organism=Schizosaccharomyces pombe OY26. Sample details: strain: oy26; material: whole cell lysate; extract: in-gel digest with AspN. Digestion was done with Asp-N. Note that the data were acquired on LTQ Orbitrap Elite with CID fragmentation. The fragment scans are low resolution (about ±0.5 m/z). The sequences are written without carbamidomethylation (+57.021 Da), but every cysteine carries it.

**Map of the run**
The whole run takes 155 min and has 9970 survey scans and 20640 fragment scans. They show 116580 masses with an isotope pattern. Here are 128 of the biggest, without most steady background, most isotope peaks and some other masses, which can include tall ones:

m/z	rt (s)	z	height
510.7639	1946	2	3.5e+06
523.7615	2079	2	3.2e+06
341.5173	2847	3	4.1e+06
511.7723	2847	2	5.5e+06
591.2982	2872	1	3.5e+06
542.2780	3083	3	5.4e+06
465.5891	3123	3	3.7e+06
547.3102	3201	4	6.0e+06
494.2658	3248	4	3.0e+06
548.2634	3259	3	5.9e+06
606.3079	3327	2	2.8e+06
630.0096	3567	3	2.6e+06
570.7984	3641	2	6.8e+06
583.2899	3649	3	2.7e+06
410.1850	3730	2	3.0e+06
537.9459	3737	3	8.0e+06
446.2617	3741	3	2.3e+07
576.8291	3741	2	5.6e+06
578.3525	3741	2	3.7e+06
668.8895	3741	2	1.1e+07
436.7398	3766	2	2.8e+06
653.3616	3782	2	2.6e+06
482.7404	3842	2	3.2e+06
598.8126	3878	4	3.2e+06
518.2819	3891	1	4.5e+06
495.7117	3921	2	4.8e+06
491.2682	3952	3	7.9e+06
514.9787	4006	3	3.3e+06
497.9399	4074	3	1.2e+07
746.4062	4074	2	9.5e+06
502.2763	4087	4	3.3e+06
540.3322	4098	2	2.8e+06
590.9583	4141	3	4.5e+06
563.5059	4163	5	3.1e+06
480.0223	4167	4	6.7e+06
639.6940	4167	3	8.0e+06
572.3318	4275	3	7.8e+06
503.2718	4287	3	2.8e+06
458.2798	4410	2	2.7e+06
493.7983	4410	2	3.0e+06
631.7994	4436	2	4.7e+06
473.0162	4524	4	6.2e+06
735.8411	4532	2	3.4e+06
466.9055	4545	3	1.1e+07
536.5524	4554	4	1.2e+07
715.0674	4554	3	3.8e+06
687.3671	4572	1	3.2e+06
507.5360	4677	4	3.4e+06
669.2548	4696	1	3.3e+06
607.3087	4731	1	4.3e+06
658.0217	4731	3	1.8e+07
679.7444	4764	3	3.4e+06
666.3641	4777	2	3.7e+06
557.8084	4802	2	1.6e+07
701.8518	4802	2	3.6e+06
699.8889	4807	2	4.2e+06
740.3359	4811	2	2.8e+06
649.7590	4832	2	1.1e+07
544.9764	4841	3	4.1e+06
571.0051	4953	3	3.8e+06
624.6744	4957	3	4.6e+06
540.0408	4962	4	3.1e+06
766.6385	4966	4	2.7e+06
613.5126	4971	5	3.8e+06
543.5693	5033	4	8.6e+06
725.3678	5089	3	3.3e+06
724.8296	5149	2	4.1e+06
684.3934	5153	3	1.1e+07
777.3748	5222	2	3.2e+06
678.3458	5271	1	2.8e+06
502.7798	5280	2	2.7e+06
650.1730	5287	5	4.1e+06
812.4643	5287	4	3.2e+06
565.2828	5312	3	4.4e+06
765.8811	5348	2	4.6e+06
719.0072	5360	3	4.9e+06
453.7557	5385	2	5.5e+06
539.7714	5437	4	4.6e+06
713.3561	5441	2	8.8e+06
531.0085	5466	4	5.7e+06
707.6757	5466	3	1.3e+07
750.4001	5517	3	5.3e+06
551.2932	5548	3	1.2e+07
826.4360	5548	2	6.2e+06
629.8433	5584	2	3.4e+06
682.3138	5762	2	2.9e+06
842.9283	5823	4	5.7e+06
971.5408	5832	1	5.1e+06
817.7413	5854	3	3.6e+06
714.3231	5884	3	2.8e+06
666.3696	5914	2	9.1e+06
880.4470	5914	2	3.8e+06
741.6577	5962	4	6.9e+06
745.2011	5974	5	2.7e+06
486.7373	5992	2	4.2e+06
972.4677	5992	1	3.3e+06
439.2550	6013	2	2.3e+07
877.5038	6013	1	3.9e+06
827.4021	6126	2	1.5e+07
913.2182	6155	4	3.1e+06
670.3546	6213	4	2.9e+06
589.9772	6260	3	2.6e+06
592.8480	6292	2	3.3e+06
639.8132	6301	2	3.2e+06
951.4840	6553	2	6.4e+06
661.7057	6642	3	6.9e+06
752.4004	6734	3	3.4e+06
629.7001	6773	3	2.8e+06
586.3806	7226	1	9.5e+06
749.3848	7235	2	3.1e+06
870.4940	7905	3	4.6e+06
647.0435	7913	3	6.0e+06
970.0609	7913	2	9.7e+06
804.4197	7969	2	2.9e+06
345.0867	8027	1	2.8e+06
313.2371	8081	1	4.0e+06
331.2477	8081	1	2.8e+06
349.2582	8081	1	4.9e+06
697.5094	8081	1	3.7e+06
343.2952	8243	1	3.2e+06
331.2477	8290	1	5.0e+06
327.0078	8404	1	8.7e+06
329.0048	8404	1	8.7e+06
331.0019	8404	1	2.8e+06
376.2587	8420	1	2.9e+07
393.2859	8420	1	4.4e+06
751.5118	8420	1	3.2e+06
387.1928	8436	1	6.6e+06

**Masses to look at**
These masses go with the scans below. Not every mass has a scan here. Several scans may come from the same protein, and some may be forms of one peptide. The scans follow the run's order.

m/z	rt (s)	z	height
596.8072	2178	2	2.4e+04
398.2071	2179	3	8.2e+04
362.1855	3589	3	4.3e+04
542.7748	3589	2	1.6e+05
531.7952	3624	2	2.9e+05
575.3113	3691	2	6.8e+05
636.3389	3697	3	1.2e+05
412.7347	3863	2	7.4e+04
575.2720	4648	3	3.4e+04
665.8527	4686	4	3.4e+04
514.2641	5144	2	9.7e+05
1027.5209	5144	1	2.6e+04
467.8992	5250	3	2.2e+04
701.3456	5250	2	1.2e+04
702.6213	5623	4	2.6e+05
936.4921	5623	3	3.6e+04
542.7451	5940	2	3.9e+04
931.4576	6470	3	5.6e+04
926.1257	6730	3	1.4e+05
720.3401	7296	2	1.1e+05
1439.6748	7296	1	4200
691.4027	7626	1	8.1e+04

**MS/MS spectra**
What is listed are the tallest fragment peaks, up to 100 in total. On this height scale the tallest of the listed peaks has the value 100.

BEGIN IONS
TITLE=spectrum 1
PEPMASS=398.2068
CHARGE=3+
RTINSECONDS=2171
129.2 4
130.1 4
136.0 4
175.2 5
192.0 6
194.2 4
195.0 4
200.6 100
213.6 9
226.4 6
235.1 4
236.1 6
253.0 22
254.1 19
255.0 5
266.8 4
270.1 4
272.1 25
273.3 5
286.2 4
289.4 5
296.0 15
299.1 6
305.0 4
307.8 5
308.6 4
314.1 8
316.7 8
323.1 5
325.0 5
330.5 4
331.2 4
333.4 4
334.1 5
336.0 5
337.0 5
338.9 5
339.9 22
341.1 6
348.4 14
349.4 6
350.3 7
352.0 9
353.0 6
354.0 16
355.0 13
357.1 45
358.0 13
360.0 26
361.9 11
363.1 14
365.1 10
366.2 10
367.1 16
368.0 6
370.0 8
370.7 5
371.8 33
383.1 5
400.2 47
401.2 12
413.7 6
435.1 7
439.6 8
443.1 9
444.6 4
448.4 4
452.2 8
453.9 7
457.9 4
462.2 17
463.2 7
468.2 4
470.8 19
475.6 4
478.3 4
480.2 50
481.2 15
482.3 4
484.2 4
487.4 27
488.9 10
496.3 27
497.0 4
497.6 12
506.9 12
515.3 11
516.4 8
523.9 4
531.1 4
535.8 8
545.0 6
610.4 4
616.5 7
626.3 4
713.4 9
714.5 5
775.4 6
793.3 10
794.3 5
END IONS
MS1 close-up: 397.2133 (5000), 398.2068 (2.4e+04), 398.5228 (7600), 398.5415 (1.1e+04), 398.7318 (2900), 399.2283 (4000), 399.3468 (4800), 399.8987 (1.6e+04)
Match: DHNIPTDPRK, probability 99%
From: 3-isopropylmalate dehydratase (leu2, O14289)
Annotation:
200.6  y3²⁺
480.2  b4
400.2  y3
357.1  y6²⁺
360.0  y9³⁺
339.9  b6²⁺
253.0  b2
470.8  y8²⁺
367.1  b3
481.2  b4 M+1
401.2  y3 M+1
515.3  y4
793.3  b7
713.4  y6
368.0  b3 M+1
794.3  b7 M+1

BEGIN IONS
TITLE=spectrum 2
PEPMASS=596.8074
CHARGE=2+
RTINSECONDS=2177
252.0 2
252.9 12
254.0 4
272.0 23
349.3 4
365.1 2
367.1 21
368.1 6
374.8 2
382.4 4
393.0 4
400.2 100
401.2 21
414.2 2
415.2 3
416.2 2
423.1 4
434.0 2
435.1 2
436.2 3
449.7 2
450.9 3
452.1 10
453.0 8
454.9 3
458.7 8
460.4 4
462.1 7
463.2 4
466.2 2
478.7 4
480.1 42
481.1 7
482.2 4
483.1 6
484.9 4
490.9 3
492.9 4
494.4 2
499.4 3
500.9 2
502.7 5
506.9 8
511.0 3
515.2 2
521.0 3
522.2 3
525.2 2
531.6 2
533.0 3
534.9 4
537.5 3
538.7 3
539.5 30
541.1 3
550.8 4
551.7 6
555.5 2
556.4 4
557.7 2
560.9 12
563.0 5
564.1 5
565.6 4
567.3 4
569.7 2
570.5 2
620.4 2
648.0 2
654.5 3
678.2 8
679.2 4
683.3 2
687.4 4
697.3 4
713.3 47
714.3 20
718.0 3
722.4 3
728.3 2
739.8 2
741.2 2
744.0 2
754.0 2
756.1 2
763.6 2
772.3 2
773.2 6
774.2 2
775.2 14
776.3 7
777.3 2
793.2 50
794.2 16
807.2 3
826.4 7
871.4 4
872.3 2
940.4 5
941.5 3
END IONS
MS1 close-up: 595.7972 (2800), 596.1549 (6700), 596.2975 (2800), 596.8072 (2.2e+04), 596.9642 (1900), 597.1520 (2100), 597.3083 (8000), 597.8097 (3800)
Same neutral mass as scan 1, in a different charge state and at about the same time. Recurring here: that scan's b2, b3, b4, b7, y3, y4 and y6.
Match: DHNIPTDPRK, probability 99%
From: 3-isopropylmalate dehydratase (leu2, O14289)
Annotation:
400.2  y3
793.2  b7
713.3  y6
480.1  b4
539.5  y9²⁺
401.2  y3 M+1
367.1  b3
714.3  y6 M+1
794.2  b7 M+1
775.2  b7-H2O
252.9  b2
452.1  a4
678.2  b6
481.1  b4 M+1
462.1  b4-H2O
826.4  y7
368.1  b3 M+1
679.2  b6 M+1
515.2  y4

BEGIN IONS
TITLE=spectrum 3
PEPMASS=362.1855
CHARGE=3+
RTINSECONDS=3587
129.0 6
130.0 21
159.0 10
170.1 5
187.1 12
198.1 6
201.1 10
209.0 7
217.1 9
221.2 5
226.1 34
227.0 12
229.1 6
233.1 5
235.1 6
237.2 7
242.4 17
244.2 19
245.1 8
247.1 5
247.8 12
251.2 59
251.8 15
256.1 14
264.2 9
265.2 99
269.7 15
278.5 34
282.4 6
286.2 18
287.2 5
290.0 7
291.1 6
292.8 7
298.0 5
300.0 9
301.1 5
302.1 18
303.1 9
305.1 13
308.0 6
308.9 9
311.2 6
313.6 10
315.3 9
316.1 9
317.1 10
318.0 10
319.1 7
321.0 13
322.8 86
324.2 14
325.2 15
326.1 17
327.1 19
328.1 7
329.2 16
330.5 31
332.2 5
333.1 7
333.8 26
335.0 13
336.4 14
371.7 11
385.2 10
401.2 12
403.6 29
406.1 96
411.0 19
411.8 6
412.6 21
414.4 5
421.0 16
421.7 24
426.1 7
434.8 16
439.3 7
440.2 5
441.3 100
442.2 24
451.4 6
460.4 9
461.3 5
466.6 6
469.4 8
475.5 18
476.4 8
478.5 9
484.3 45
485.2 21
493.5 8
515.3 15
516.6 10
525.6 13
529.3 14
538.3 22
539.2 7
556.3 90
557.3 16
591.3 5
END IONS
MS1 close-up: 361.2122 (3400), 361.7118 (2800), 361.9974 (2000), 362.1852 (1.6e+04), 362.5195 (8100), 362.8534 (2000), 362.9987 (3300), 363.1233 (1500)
Match: DKVWDSHVV, probability 99%
From: 3-isopropylmalate dehydratase (leu2, O14289)
Annotation:
441.3  y4
265.2  b4²⁺
556.3  y5
322.8  b5²⁺
484.3  b8²⁺
226.1  b2-H2O
278.5  y5²⁺
442.2  y4 M+1
244.2  b2
434.8  b7²⁺
557.3  y5 M+1
529.3  b4
371.7  y6²⁺
159.0  immonium W
315.3  a3
217.1  y2
221.2  y4²⁺

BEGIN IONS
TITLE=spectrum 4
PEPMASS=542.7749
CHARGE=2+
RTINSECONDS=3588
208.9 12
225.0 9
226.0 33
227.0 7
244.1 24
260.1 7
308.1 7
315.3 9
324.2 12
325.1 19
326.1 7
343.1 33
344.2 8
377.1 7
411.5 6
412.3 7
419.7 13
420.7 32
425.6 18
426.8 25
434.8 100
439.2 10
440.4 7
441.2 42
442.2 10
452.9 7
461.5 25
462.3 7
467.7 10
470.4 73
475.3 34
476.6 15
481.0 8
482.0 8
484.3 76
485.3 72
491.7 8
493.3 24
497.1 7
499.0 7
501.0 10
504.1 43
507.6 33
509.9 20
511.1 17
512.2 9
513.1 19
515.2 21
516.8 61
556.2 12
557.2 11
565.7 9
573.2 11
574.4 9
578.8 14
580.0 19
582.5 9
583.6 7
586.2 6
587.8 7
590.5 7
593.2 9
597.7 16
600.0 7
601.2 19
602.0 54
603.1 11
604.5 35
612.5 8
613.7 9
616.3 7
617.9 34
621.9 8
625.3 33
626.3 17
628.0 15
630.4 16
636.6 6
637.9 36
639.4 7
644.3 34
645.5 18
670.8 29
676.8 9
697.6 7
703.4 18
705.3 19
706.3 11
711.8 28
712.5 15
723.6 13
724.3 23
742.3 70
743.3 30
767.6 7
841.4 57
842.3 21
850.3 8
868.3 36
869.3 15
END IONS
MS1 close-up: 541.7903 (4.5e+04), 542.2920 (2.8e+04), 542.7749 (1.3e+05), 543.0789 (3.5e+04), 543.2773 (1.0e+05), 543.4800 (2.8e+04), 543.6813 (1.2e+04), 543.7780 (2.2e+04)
Same neutral mass as scan 3, in a different charge state and at about the same time. Recurring here: that scan's b2, b7²⁺, y4 and y5.
Match: DKVWDSHVV, probability 99%
From: 3-isopropylmalate dehydratase (leu2, O14289)
Annotation:
434.8  b7²⁺
742.3  y6
841.4  y7
441.2  y4
868.3  b7
644.3  b5
226.0  b2-H2O
343.1  b3
743.3  y6 M+1
244.1  b2
724.3  y6-H2O
842.3  y7 M+1
325.1  b3-H2O
869.3  b7 M+1
556.2  y5
442.2  y4 M+1
850.3  b7-H2O
616.3  a5

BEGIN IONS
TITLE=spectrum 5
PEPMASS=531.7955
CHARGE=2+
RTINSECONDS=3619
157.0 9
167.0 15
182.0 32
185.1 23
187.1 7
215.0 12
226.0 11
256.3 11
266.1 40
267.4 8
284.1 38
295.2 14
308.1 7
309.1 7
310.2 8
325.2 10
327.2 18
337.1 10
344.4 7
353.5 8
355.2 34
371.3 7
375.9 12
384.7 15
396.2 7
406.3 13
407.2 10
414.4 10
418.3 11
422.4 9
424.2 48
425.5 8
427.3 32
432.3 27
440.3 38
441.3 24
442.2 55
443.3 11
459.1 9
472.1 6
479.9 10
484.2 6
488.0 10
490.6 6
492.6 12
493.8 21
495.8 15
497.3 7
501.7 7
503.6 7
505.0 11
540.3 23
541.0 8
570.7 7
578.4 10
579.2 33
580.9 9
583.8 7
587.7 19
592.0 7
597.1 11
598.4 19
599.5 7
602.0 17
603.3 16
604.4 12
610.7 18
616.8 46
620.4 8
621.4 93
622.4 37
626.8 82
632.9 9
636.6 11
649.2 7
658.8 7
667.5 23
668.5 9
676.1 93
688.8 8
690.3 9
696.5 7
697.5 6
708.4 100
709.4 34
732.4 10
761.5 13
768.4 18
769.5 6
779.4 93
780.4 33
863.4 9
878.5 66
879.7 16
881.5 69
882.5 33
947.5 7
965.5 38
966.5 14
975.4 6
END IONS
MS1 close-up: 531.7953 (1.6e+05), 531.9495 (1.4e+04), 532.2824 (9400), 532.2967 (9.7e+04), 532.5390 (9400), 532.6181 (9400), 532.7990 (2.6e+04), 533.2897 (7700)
Match: PSVASPKTLY, probability 99%
From: 3-isopropylmalate dehydratase (leu2, O14289)
Annotation:
708.4  y6
621.4  y5
779.4  y7
881.5  b9
878.5  y8
442.2  b5
424.2  b5-H2O
266.1  b3-H2O
965.5  y9
284.1  b3
622.4  y5 M+1
709.4  y6 M+1
355.2  b4
780.4  y7 M+1
882.5  b9 M+1
182.0  y1
185.1  b2
667.5  b7
768.4  b8
327.2  a4
603.3  y5-H2O
966.5  y9 M+1
295.2  y2
761.5  y7-H2O
443.3  b5 M+1
337.1  b4-H2O
668.5  b7 M+1
863.4  b9-H2O
947.5  y9-H2O
396.2  y3
769.5  b8 M+1

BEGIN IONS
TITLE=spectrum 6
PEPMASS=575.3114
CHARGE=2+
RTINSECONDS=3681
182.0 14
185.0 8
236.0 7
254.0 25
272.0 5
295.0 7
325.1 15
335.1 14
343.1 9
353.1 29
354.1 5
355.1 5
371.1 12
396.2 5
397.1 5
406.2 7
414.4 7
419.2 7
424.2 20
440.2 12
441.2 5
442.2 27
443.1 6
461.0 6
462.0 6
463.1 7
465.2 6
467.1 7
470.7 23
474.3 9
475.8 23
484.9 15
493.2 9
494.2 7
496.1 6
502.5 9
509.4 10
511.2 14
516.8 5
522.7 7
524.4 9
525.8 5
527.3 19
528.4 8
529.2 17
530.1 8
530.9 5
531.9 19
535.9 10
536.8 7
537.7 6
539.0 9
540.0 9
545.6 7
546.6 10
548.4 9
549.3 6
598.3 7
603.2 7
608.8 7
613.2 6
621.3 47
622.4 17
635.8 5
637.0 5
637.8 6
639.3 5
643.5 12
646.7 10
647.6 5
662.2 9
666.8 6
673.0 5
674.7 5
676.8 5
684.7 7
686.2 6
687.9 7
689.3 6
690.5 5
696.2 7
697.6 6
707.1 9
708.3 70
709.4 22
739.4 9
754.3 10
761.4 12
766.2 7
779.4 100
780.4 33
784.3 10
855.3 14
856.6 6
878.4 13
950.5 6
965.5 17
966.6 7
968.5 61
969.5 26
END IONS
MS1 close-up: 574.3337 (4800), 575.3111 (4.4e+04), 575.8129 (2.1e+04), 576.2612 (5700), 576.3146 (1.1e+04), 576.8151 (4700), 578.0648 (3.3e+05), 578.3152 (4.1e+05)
Against scan 5, this peptide measures about 87.03 Da heavier. Recurring here: scan 5's y1, y2, y3, y5, y6, y7, y8 and y9. Shifted by that mass: that scan's b2 to 272.0 (b3 here), b3 to 371.1 (b4 here), b4 to 442.2 (b5 here), b5 to 529.2 (b6 here), b7 to 754.3 (b8 here).
Match: SPSVASPKTLY, probability 99%
From: 3-isopropylmalate dehydratase (leu2, O14289)
Annotation:
779.4  y7
708.3  y6
968.5  b10
621.3  y5
780.4  y7 M+1
353.1  b4-H2O
442.2  b5
969.5  b10 M+1
254.0  b3-H2O
709.4  y6 M+1
424.2  b5-H2O
531.9  y10²⁺
529.2  b6
965.5  y9
622.4  y5 M+1
182.0  y1
511.2  b6-H2O
855.3  b9
878.4  y8
371.1  b4
761.4  y7-H2O
754.3  b8
343.1  a4
524.4  y4
185.0  b2
295.0  y2
603.2  y5-H2O
966.6  y9 M+1
598.3  a7
443.1  b5 M+1
950.5  b10-H2O
272.0  b3
396.2  y3

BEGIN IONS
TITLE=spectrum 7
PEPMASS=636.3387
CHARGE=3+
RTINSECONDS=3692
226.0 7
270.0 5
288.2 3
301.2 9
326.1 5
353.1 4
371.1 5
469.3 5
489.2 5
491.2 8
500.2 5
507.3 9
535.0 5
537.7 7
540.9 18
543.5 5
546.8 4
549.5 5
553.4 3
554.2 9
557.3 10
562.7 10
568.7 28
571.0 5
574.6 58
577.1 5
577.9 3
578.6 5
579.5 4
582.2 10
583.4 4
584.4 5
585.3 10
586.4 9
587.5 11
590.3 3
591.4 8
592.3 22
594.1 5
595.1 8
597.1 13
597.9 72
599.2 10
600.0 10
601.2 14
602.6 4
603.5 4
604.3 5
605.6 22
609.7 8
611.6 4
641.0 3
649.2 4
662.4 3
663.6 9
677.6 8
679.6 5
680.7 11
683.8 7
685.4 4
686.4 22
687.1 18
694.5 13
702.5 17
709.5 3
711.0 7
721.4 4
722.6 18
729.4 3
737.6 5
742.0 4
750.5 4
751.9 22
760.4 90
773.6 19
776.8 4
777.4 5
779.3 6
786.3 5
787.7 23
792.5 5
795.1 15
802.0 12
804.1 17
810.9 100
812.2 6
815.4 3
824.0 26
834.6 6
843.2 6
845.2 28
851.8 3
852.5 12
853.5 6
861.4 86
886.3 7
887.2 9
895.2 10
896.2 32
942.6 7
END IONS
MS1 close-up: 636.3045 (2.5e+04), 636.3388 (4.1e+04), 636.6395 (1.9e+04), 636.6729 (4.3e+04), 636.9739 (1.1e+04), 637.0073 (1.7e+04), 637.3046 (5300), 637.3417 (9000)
Match: DATTFEYVKNRPLAPKG, probability 99%
From: 3-isopropylmalate dehydratase (leu2, O14289)
Annotation:
810.9  y14²⁺
760.4  y13²⁺
861.4  y15²⁺
574.6  y15³⁺
896.2  y16²⁺
686.4  y12²⁺
804.1  b14²⁺
795.1  b14-H2O²⁺
852.5  y8 or b15²⁺
585.3  b10²⁺
582.2  y6
663.6  b11²⁺
301.2  y3
491.2  y9²⁺
583.4  y6 M+1
288.2  b3

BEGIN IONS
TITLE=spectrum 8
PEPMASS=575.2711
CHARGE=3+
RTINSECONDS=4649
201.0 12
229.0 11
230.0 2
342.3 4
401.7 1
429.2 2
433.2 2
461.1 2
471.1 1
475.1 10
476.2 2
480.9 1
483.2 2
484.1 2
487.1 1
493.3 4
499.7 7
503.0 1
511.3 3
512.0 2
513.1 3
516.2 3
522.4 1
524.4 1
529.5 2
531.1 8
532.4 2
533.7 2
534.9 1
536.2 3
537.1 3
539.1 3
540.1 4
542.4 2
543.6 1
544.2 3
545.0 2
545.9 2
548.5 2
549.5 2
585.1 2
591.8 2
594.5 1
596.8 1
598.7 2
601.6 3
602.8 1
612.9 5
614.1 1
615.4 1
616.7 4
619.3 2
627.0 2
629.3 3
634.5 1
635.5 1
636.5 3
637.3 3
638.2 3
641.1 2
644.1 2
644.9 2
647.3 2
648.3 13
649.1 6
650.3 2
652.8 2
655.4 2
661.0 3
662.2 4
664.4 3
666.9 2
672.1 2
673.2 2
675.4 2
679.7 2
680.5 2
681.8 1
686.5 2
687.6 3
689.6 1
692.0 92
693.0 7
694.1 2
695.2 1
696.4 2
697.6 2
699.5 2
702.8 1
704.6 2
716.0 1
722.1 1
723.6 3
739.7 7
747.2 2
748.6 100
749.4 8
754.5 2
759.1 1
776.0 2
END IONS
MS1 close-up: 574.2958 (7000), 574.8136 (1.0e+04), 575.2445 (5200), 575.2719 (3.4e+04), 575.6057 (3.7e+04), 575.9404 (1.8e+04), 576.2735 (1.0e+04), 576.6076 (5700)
Match: DLLSACVYPKEYEH, probability 95%
From: Uncharacterized methyltransferase C1B3.06c (SPAC1B3.06c, O13871)
Annotation:
748.6  y12²⁺
692.0  y11²⁺
648.3  y10²⁺
201.0  a2
229.0  b2
342.3  b3
429.2  b4

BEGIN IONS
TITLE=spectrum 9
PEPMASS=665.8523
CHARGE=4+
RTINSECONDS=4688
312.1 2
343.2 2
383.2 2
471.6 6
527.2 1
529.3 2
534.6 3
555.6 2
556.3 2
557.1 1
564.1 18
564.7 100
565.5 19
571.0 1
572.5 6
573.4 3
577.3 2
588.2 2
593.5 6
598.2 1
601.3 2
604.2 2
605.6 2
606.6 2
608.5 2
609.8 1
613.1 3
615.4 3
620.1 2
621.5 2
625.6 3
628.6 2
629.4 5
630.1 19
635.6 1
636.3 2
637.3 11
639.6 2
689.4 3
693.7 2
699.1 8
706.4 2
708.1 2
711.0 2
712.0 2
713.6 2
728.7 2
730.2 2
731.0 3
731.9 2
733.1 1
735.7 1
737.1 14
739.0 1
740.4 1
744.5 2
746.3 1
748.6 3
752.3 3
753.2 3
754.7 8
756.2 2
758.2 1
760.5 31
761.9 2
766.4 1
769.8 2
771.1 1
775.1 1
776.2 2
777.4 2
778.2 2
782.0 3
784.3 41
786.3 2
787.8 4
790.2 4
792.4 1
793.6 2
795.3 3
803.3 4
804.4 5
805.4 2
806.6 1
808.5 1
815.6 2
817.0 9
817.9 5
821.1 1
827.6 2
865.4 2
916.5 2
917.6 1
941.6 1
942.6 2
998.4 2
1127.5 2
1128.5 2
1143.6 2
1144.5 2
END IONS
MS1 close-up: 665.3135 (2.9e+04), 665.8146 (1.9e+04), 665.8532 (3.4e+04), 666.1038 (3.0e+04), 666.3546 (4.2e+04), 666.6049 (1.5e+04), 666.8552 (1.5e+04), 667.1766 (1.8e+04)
Match: DPVAALVELKRVTKPGGYVCCKEA, probability 70%; VVAPTSSGKTFISFYAMEKVLRDN, probability 5%
Different peptides fit this precursor.
From: Uncharacterized methyltransferase C1B3.06c (SPAC1B3.06c, O13871), if the peptide is right
Annotation (first sequence):
760.5  y20³⁺ or b14²⁺
637.3  b12-H2O²⁺
817.0  y22³⁺
699.1  y18³⁺

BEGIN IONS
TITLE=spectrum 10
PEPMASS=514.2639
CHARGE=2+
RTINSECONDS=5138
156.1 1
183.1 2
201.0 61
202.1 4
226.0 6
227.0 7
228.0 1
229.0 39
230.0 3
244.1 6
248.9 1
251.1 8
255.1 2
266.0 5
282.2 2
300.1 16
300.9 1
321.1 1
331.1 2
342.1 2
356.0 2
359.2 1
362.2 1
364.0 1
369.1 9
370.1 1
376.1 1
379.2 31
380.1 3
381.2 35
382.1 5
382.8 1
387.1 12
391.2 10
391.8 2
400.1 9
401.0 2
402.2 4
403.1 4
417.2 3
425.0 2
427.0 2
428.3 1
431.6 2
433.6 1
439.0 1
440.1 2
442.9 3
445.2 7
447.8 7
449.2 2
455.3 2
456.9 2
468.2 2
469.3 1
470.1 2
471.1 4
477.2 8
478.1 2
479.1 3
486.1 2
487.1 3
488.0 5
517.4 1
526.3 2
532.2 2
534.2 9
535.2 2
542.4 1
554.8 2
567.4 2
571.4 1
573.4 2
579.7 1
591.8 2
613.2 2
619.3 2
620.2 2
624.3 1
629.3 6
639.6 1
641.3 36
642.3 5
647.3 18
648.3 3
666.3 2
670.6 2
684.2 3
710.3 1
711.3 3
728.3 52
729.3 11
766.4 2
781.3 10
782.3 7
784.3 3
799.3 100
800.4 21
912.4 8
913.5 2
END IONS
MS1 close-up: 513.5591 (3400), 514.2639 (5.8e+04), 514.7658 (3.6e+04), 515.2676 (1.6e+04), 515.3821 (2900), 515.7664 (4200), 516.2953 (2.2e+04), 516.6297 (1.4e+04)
Match: DIASFIHQP, probability 99%
From: 3-isopropylmalate dehydratase (leu2, O14289)
Annotation:
799.3  y7
201.0  a2
728.3  y6
229.0  b2
641.3  y5
381.2  y3
800.4  y7 M+1
647.3  b6
300.1  b3
387.1  b4
729.3  y6 M+1
391.2  y7-H2O²⁺
781.3  y7-H2O
534.2  b5
400.1  y7²⁺
369.1  b4-H2O
477.2  y4-NH3
227.0  y2-NH3
629.3  b6-H2O
226.0  y2-H2O
244.1  y2
642.3  y5 M+1
382.1  y3 M+1
784.3  b7
648.3  b6 M+1
711.3  y6-NH3
478.1  y4-NH3 M+1
619.3  a6
535.2  b5 M+1
370.1  b4-H2O M+1

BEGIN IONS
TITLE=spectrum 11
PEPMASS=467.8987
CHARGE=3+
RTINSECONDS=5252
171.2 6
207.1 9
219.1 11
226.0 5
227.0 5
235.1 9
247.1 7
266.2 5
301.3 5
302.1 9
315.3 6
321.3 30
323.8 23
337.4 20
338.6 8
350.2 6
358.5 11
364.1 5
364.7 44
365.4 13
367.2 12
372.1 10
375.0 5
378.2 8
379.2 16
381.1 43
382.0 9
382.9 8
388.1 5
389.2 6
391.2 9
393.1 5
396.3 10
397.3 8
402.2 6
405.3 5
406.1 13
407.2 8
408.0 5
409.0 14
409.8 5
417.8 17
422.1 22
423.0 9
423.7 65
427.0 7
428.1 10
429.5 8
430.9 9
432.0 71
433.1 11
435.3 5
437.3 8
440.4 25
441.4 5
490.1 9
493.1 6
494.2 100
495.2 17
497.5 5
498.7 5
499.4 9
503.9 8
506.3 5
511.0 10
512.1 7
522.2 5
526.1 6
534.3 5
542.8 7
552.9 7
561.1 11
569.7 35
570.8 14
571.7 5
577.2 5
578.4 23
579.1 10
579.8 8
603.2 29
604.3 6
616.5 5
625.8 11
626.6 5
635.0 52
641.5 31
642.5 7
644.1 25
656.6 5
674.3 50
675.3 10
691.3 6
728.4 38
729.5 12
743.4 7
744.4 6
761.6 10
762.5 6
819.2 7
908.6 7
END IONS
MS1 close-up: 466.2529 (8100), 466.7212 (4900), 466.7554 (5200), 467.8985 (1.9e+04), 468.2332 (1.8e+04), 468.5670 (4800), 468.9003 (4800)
Compared with scan 10, the neutral mass is about 374.16 Da heavier. Shared peaks include scan 10's y3, y5 and y6. Shifted by that mass: scan 10's b2 to 603.2 (b5 here), b3 to 674.3 (b6 here).
Match: DMKDIASFIHQP, probability 99%
From: 3-isopropylmalate dehydratase (leu2, O14289)
Annotation:
494.2  y4
635.0  b11-H2O²⁺ or y11-H2O²⁺
674.3  b6
364.7  y6²⁺
381.1  y3
728.4  y6
641.5  y5
321.3  y5²⁺
603.2  b5
644.1  y11²⁺ or b11²⁺
578.4  y10²⁺
495.2  y4 M+1
729.5  y6 M+1
219.1  a2
675.3  b6 M+1
372.1  b7-H2O²⁺
302.1  b5²⁺
382.0  y3 M+1
490.1  b4
579.8  b10²⁺
642.5  y5 M+1
604.3  b5 M+1

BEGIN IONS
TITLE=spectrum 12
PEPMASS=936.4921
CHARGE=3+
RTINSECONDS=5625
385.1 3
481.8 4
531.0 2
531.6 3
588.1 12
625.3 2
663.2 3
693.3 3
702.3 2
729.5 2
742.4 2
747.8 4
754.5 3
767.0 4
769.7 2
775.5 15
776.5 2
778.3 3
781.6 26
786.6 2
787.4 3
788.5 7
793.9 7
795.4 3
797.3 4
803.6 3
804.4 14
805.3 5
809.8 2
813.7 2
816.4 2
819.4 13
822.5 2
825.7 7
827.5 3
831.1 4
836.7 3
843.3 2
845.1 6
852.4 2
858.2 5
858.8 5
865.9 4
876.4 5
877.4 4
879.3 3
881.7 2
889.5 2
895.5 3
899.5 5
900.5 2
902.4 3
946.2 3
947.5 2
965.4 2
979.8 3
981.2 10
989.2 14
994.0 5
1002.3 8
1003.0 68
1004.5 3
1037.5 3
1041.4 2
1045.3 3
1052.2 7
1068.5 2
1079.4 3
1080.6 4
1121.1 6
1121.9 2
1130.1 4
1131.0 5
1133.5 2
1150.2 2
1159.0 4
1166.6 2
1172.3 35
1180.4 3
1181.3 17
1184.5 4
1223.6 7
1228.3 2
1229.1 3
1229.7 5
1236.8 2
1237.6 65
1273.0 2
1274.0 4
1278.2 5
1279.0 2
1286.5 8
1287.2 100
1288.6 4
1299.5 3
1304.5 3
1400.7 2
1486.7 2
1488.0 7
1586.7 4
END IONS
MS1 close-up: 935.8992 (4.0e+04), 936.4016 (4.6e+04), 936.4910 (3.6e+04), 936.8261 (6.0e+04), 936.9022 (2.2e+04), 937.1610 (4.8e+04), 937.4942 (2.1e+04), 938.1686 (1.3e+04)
Match: DRRQGIVHVIGPEQGFTLPGTTLVCG, probability 99%
From: 3-isopropylmalate dehydratase (leu2, O14289)
Annotation:
1003.0  b18²⁺
1237.6  b23²⁺
781.6  b22-H2O³⁺
804.4  y8
819.4  b23-H2O³⁺ or b23-NH3³⁺
588.1  b10²⁺
805.3  y8 M+1

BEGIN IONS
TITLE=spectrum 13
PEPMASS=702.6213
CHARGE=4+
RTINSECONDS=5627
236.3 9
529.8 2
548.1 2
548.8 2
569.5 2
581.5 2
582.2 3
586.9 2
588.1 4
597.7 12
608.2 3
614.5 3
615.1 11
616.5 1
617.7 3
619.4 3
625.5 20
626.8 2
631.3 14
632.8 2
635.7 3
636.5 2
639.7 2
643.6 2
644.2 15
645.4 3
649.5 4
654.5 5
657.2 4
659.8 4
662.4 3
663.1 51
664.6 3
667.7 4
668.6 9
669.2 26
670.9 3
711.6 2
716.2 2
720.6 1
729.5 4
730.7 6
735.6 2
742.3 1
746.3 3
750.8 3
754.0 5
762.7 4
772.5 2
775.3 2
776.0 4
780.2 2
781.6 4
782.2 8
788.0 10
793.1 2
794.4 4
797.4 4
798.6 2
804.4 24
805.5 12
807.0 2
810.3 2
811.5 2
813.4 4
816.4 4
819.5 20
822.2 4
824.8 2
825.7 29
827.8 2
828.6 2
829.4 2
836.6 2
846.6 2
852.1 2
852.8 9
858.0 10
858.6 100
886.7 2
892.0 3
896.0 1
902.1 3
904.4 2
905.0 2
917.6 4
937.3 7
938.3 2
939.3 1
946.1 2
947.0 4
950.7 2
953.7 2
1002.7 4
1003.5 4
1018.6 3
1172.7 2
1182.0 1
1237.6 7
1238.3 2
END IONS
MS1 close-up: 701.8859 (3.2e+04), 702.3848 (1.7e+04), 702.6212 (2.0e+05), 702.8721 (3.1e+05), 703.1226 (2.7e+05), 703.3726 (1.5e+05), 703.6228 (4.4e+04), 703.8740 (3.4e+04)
Match: DRRQGIVHVIGPEQGFTLPGTTLVCG, probability 99%
From: 3-isopropylmalate dehydratase (leu2, O14289)
Annotation:
858.6  b24³⁺
663.1  b18-H2O³⁺
825.7  b7
804.4  y8
625.5  b17-H2O³⁺ or b17-NH3³⁺
631.3  b17³⁺
597.7  b16³⁺
805.5  y8 M+1
236.3  y2
1002.7  b18²⁺
822.2  b15²⁺
917.6  y9
1018.6  y10

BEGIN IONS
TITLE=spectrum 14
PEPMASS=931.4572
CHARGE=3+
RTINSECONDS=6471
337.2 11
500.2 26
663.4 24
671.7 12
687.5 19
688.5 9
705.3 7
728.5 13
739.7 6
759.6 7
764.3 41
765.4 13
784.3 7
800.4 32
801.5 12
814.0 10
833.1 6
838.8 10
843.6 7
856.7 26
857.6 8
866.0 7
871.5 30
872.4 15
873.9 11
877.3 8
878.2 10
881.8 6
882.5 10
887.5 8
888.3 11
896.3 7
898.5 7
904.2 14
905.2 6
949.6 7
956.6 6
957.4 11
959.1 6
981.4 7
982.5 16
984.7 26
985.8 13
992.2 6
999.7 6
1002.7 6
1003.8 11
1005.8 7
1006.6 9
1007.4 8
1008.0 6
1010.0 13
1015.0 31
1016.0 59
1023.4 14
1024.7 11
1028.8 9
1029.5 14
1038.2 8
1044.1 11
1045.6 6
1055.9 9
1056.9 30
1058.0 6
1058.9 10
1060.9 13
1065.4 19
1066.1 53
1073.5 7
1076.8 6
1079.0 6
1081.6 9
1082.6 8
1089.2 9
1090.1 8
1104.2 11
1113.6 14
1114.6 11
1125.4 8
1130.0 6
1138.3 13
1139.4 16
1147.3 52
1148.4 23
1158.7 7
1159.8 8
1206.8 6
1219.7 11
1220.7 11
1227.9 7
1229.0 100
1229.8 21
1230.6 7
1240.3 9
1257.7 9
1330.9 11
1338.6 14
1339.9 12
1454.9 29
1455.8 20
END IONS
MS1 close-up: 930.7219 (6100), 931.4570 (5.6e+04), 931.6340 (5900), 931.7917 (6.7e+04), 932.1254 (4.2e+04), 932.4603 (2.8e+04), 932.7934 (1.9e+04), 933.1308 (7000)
Match: DSRTQVLALENNIKEFGLTYYGM[Oxidation]N, probability 99%
From: 3-isopropylmalate dehydratase (leu2, O14289)
Annotation:
1229.0  b21²⁺
1147.3  b20²⁺
764.3  y6
800.4  b7
1015.0  b18²⁺
871.5  b8
1454.9  b13
984.7  b9
500.2  y4
856.7  b15²⁺
1455.8  b13 M+1
687.5  b6
872.4  b8 M+1
1113.6  b10
1338.6  y11
765.4  y6 M+1
1138.3  b20-H2O²⁺
985.8  b9 M+1
801.5  b7 M+1
1114.6  b10 M+1
1330.9  b23²⁺
337.2  y3
1219.7  b21-H2O²⁺
1081.6  y9
688.5  b6 M+1
1082.6  y9 M+1
877.3  y7
949.6  b17-H2O²⁺
956.6  a9

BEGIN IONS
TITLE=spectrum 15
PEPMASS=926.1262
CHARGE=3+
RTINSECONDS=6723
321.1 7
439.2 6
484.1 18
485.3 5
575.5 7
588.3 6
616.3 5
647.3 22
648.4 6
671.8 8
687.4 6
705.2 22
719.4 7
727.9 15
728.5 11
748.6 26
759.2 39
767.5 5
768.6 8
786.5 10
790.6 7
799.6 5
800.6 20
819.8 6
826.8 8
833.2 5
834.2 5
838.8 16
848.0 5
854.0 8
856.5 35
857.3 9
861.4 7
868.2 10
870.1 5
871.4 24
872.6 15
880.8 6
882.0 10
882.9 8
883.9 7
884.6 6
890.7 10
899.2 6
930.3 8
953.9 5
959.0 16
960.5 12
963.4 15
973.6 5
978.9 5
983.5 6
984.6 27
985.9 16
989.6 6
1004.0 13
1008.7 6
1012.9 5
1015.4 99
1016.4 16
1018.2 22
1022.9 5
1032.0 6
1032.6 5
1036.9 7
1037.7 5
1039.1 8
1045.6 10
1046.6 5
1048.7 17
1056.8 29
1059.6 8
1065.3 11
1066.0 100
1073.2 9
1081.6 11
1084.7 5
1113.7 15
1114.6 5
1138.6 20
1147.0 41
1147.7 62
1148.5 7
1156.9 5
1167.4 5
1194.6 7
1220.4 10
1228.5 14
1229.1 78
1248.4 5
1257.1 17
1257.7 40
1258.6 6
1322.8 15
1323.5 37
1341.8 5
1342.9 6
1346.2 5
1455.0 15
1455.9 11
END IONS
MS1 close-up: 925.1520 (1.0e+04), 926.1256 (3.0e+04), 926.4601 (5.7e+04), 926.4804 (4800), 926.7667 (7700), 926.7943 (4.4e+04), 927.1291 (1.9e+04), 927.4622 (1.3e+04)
Relative to scan 14, the neutral mass is about 15.99 Da lighter. The peaks in common include that scan's b8, b9, b10, b13, b15²⁺, b18²⁺, b20²⁺ and b21²⁺. Shifted by that mass: that scan's y3 to 321.1, y4 to 484.1, y7 to 861.4.
Match: DSRTQVLALENNIKEFGLTYYGMN, probability 99%
From: 3-isopropylmalate dehydratase (leu2, O14289)
Annotation:
1066.0  b19²⁺
1015.4  b18²⁺
1229.1  b21²⁺
1147.0  b20²⁺
856.5  b15²⁺
1056.8  b19-H2O²⁺
984.6  b9
871.4  b8
647.3  y5
800.6  b7
484.1  y4
1257.1  b22²⁺
838.8  b22³⁺
959.0  b17²⁺
1322.8  y11 or b23²⁺
1113.7  b10
872.6  b8 M+1
727.9  b13²⁺
1455.0  b13
1455.9  b13 M+1
1045.6  y18²⁺
1194.6  y10
861.4  y7
321.1  y3
687.4  b6
588.3  b5
648.4  y5 M+1
1114.6  b10 M+1
485.3  y4 M+1
1341.8  b12

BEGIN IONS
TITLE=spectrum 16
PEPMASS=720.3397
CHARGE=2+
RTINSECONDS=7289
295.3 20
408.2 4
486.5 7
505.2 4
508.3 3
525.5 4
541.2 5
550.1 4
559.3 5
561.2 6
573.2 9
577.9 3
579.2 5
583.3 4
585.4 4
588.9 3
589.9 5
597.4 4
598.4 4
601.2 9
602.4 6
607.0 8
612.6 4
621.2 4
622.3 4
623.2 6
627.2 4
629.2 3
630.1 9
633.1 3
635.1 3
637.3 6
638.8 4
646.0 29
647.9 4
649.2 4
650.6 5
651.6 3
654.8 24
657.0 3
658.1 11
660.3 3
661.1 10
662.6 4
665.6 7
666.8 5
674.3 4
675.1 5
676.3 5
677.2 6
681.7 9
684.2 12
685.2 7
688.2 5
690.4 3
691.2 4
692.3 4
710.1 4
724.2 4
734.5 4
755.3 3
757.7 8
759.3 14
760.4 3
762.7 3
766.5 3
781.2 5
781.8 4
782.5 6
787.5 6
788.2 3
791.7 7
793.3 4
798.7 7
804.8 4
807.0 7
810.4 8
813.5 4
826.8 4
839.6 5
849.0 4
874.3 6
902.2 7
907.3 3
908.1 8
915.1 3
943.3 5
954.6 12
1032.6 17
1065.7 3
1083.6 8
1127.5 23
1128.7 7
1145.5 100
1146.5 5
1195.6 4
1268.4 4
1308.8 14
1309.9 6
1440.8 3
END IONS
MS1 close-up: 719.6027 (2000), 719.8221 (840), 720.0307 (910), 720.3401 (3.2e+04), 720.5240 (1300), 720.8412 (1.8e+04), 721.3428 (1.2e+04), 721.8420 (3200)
Match: DLQEDGTCLLYI, probability 99%
From: 3-isopropylmalate dehydratase (leu2, O14289)
Annotation:
1145.5  b10
1127.5  b10-H2O
295.3  y2
1032.6  b9
1308.8  b11
759.3  b7
954.6  y8
601.2  b5
681.7  y5
573.2  a5
1083.6  y9
486.5  b4
782.5  y6
1309.9  b11 M+1
1146.5  b10 M+1
839.6  y7
583.3  b5-H2O
760.4  b7 M+1

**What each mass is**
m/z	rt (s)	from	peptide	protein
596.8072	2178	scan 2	DHNIPTDPRK	leu2
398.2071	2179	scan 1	DHNIPTDPRK	leu2
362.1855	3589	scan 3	DKVWDSHVV	leu2
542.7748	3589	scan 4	DKVWDSHVV	leu2
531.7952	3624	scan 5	PSVASPKTLY	leu2
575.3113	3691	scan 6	SPSVASPKTLY	leu2
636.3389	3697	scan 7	DATTFEYVKNRPLAPKG	leu2
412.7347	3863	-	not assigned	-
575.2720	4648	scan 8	DLLSACVYPKEYEH	SPAC1B3.06c
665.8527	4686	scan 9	DPVAALVELKRVTKPGGYVCCKEA (uncertain)	SPAC1B3.06c, if the peptide is right
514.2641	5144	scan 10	DIASFIHQP	leu2
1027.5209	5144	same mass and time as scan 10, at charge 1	DIASFIHQP	leu2
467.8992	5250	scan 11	DMKDIASFIHQP	leu2
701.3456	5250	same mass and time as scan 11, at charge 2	DMKDIASFIHQP	leu2
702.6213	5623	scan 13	DRRQGIVHVIGPEQGFTLPGTTLVCG	leu2
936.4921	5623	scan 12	DRRQGIVHVIGPEQGFTLPGTTLVCG	leu2
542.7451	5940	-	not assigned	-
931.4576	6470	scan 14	DSRTQVLALENNIKEFGLTYYGM[Oxidation]N	leu2
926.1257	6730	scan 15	DSRTQVLALENNIKEFGLTYYGMN	leu2
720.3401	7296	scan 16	DLQEDGTCLLYI	leu2
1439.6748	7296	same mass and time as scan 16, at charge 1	DLQEDGTCLLYI	leu2
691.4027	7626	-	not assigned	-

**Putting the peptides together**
- Scans 1, 2, 3, 4, 5, 6, 7, 10, 11, 12, 13, 14, 15 and 16: 10 peptides of 3-isopropylmalate dehydratase (leu2, O14289). These scans cover residues 2-33, 68-139 and 248-264 of its 758 residues.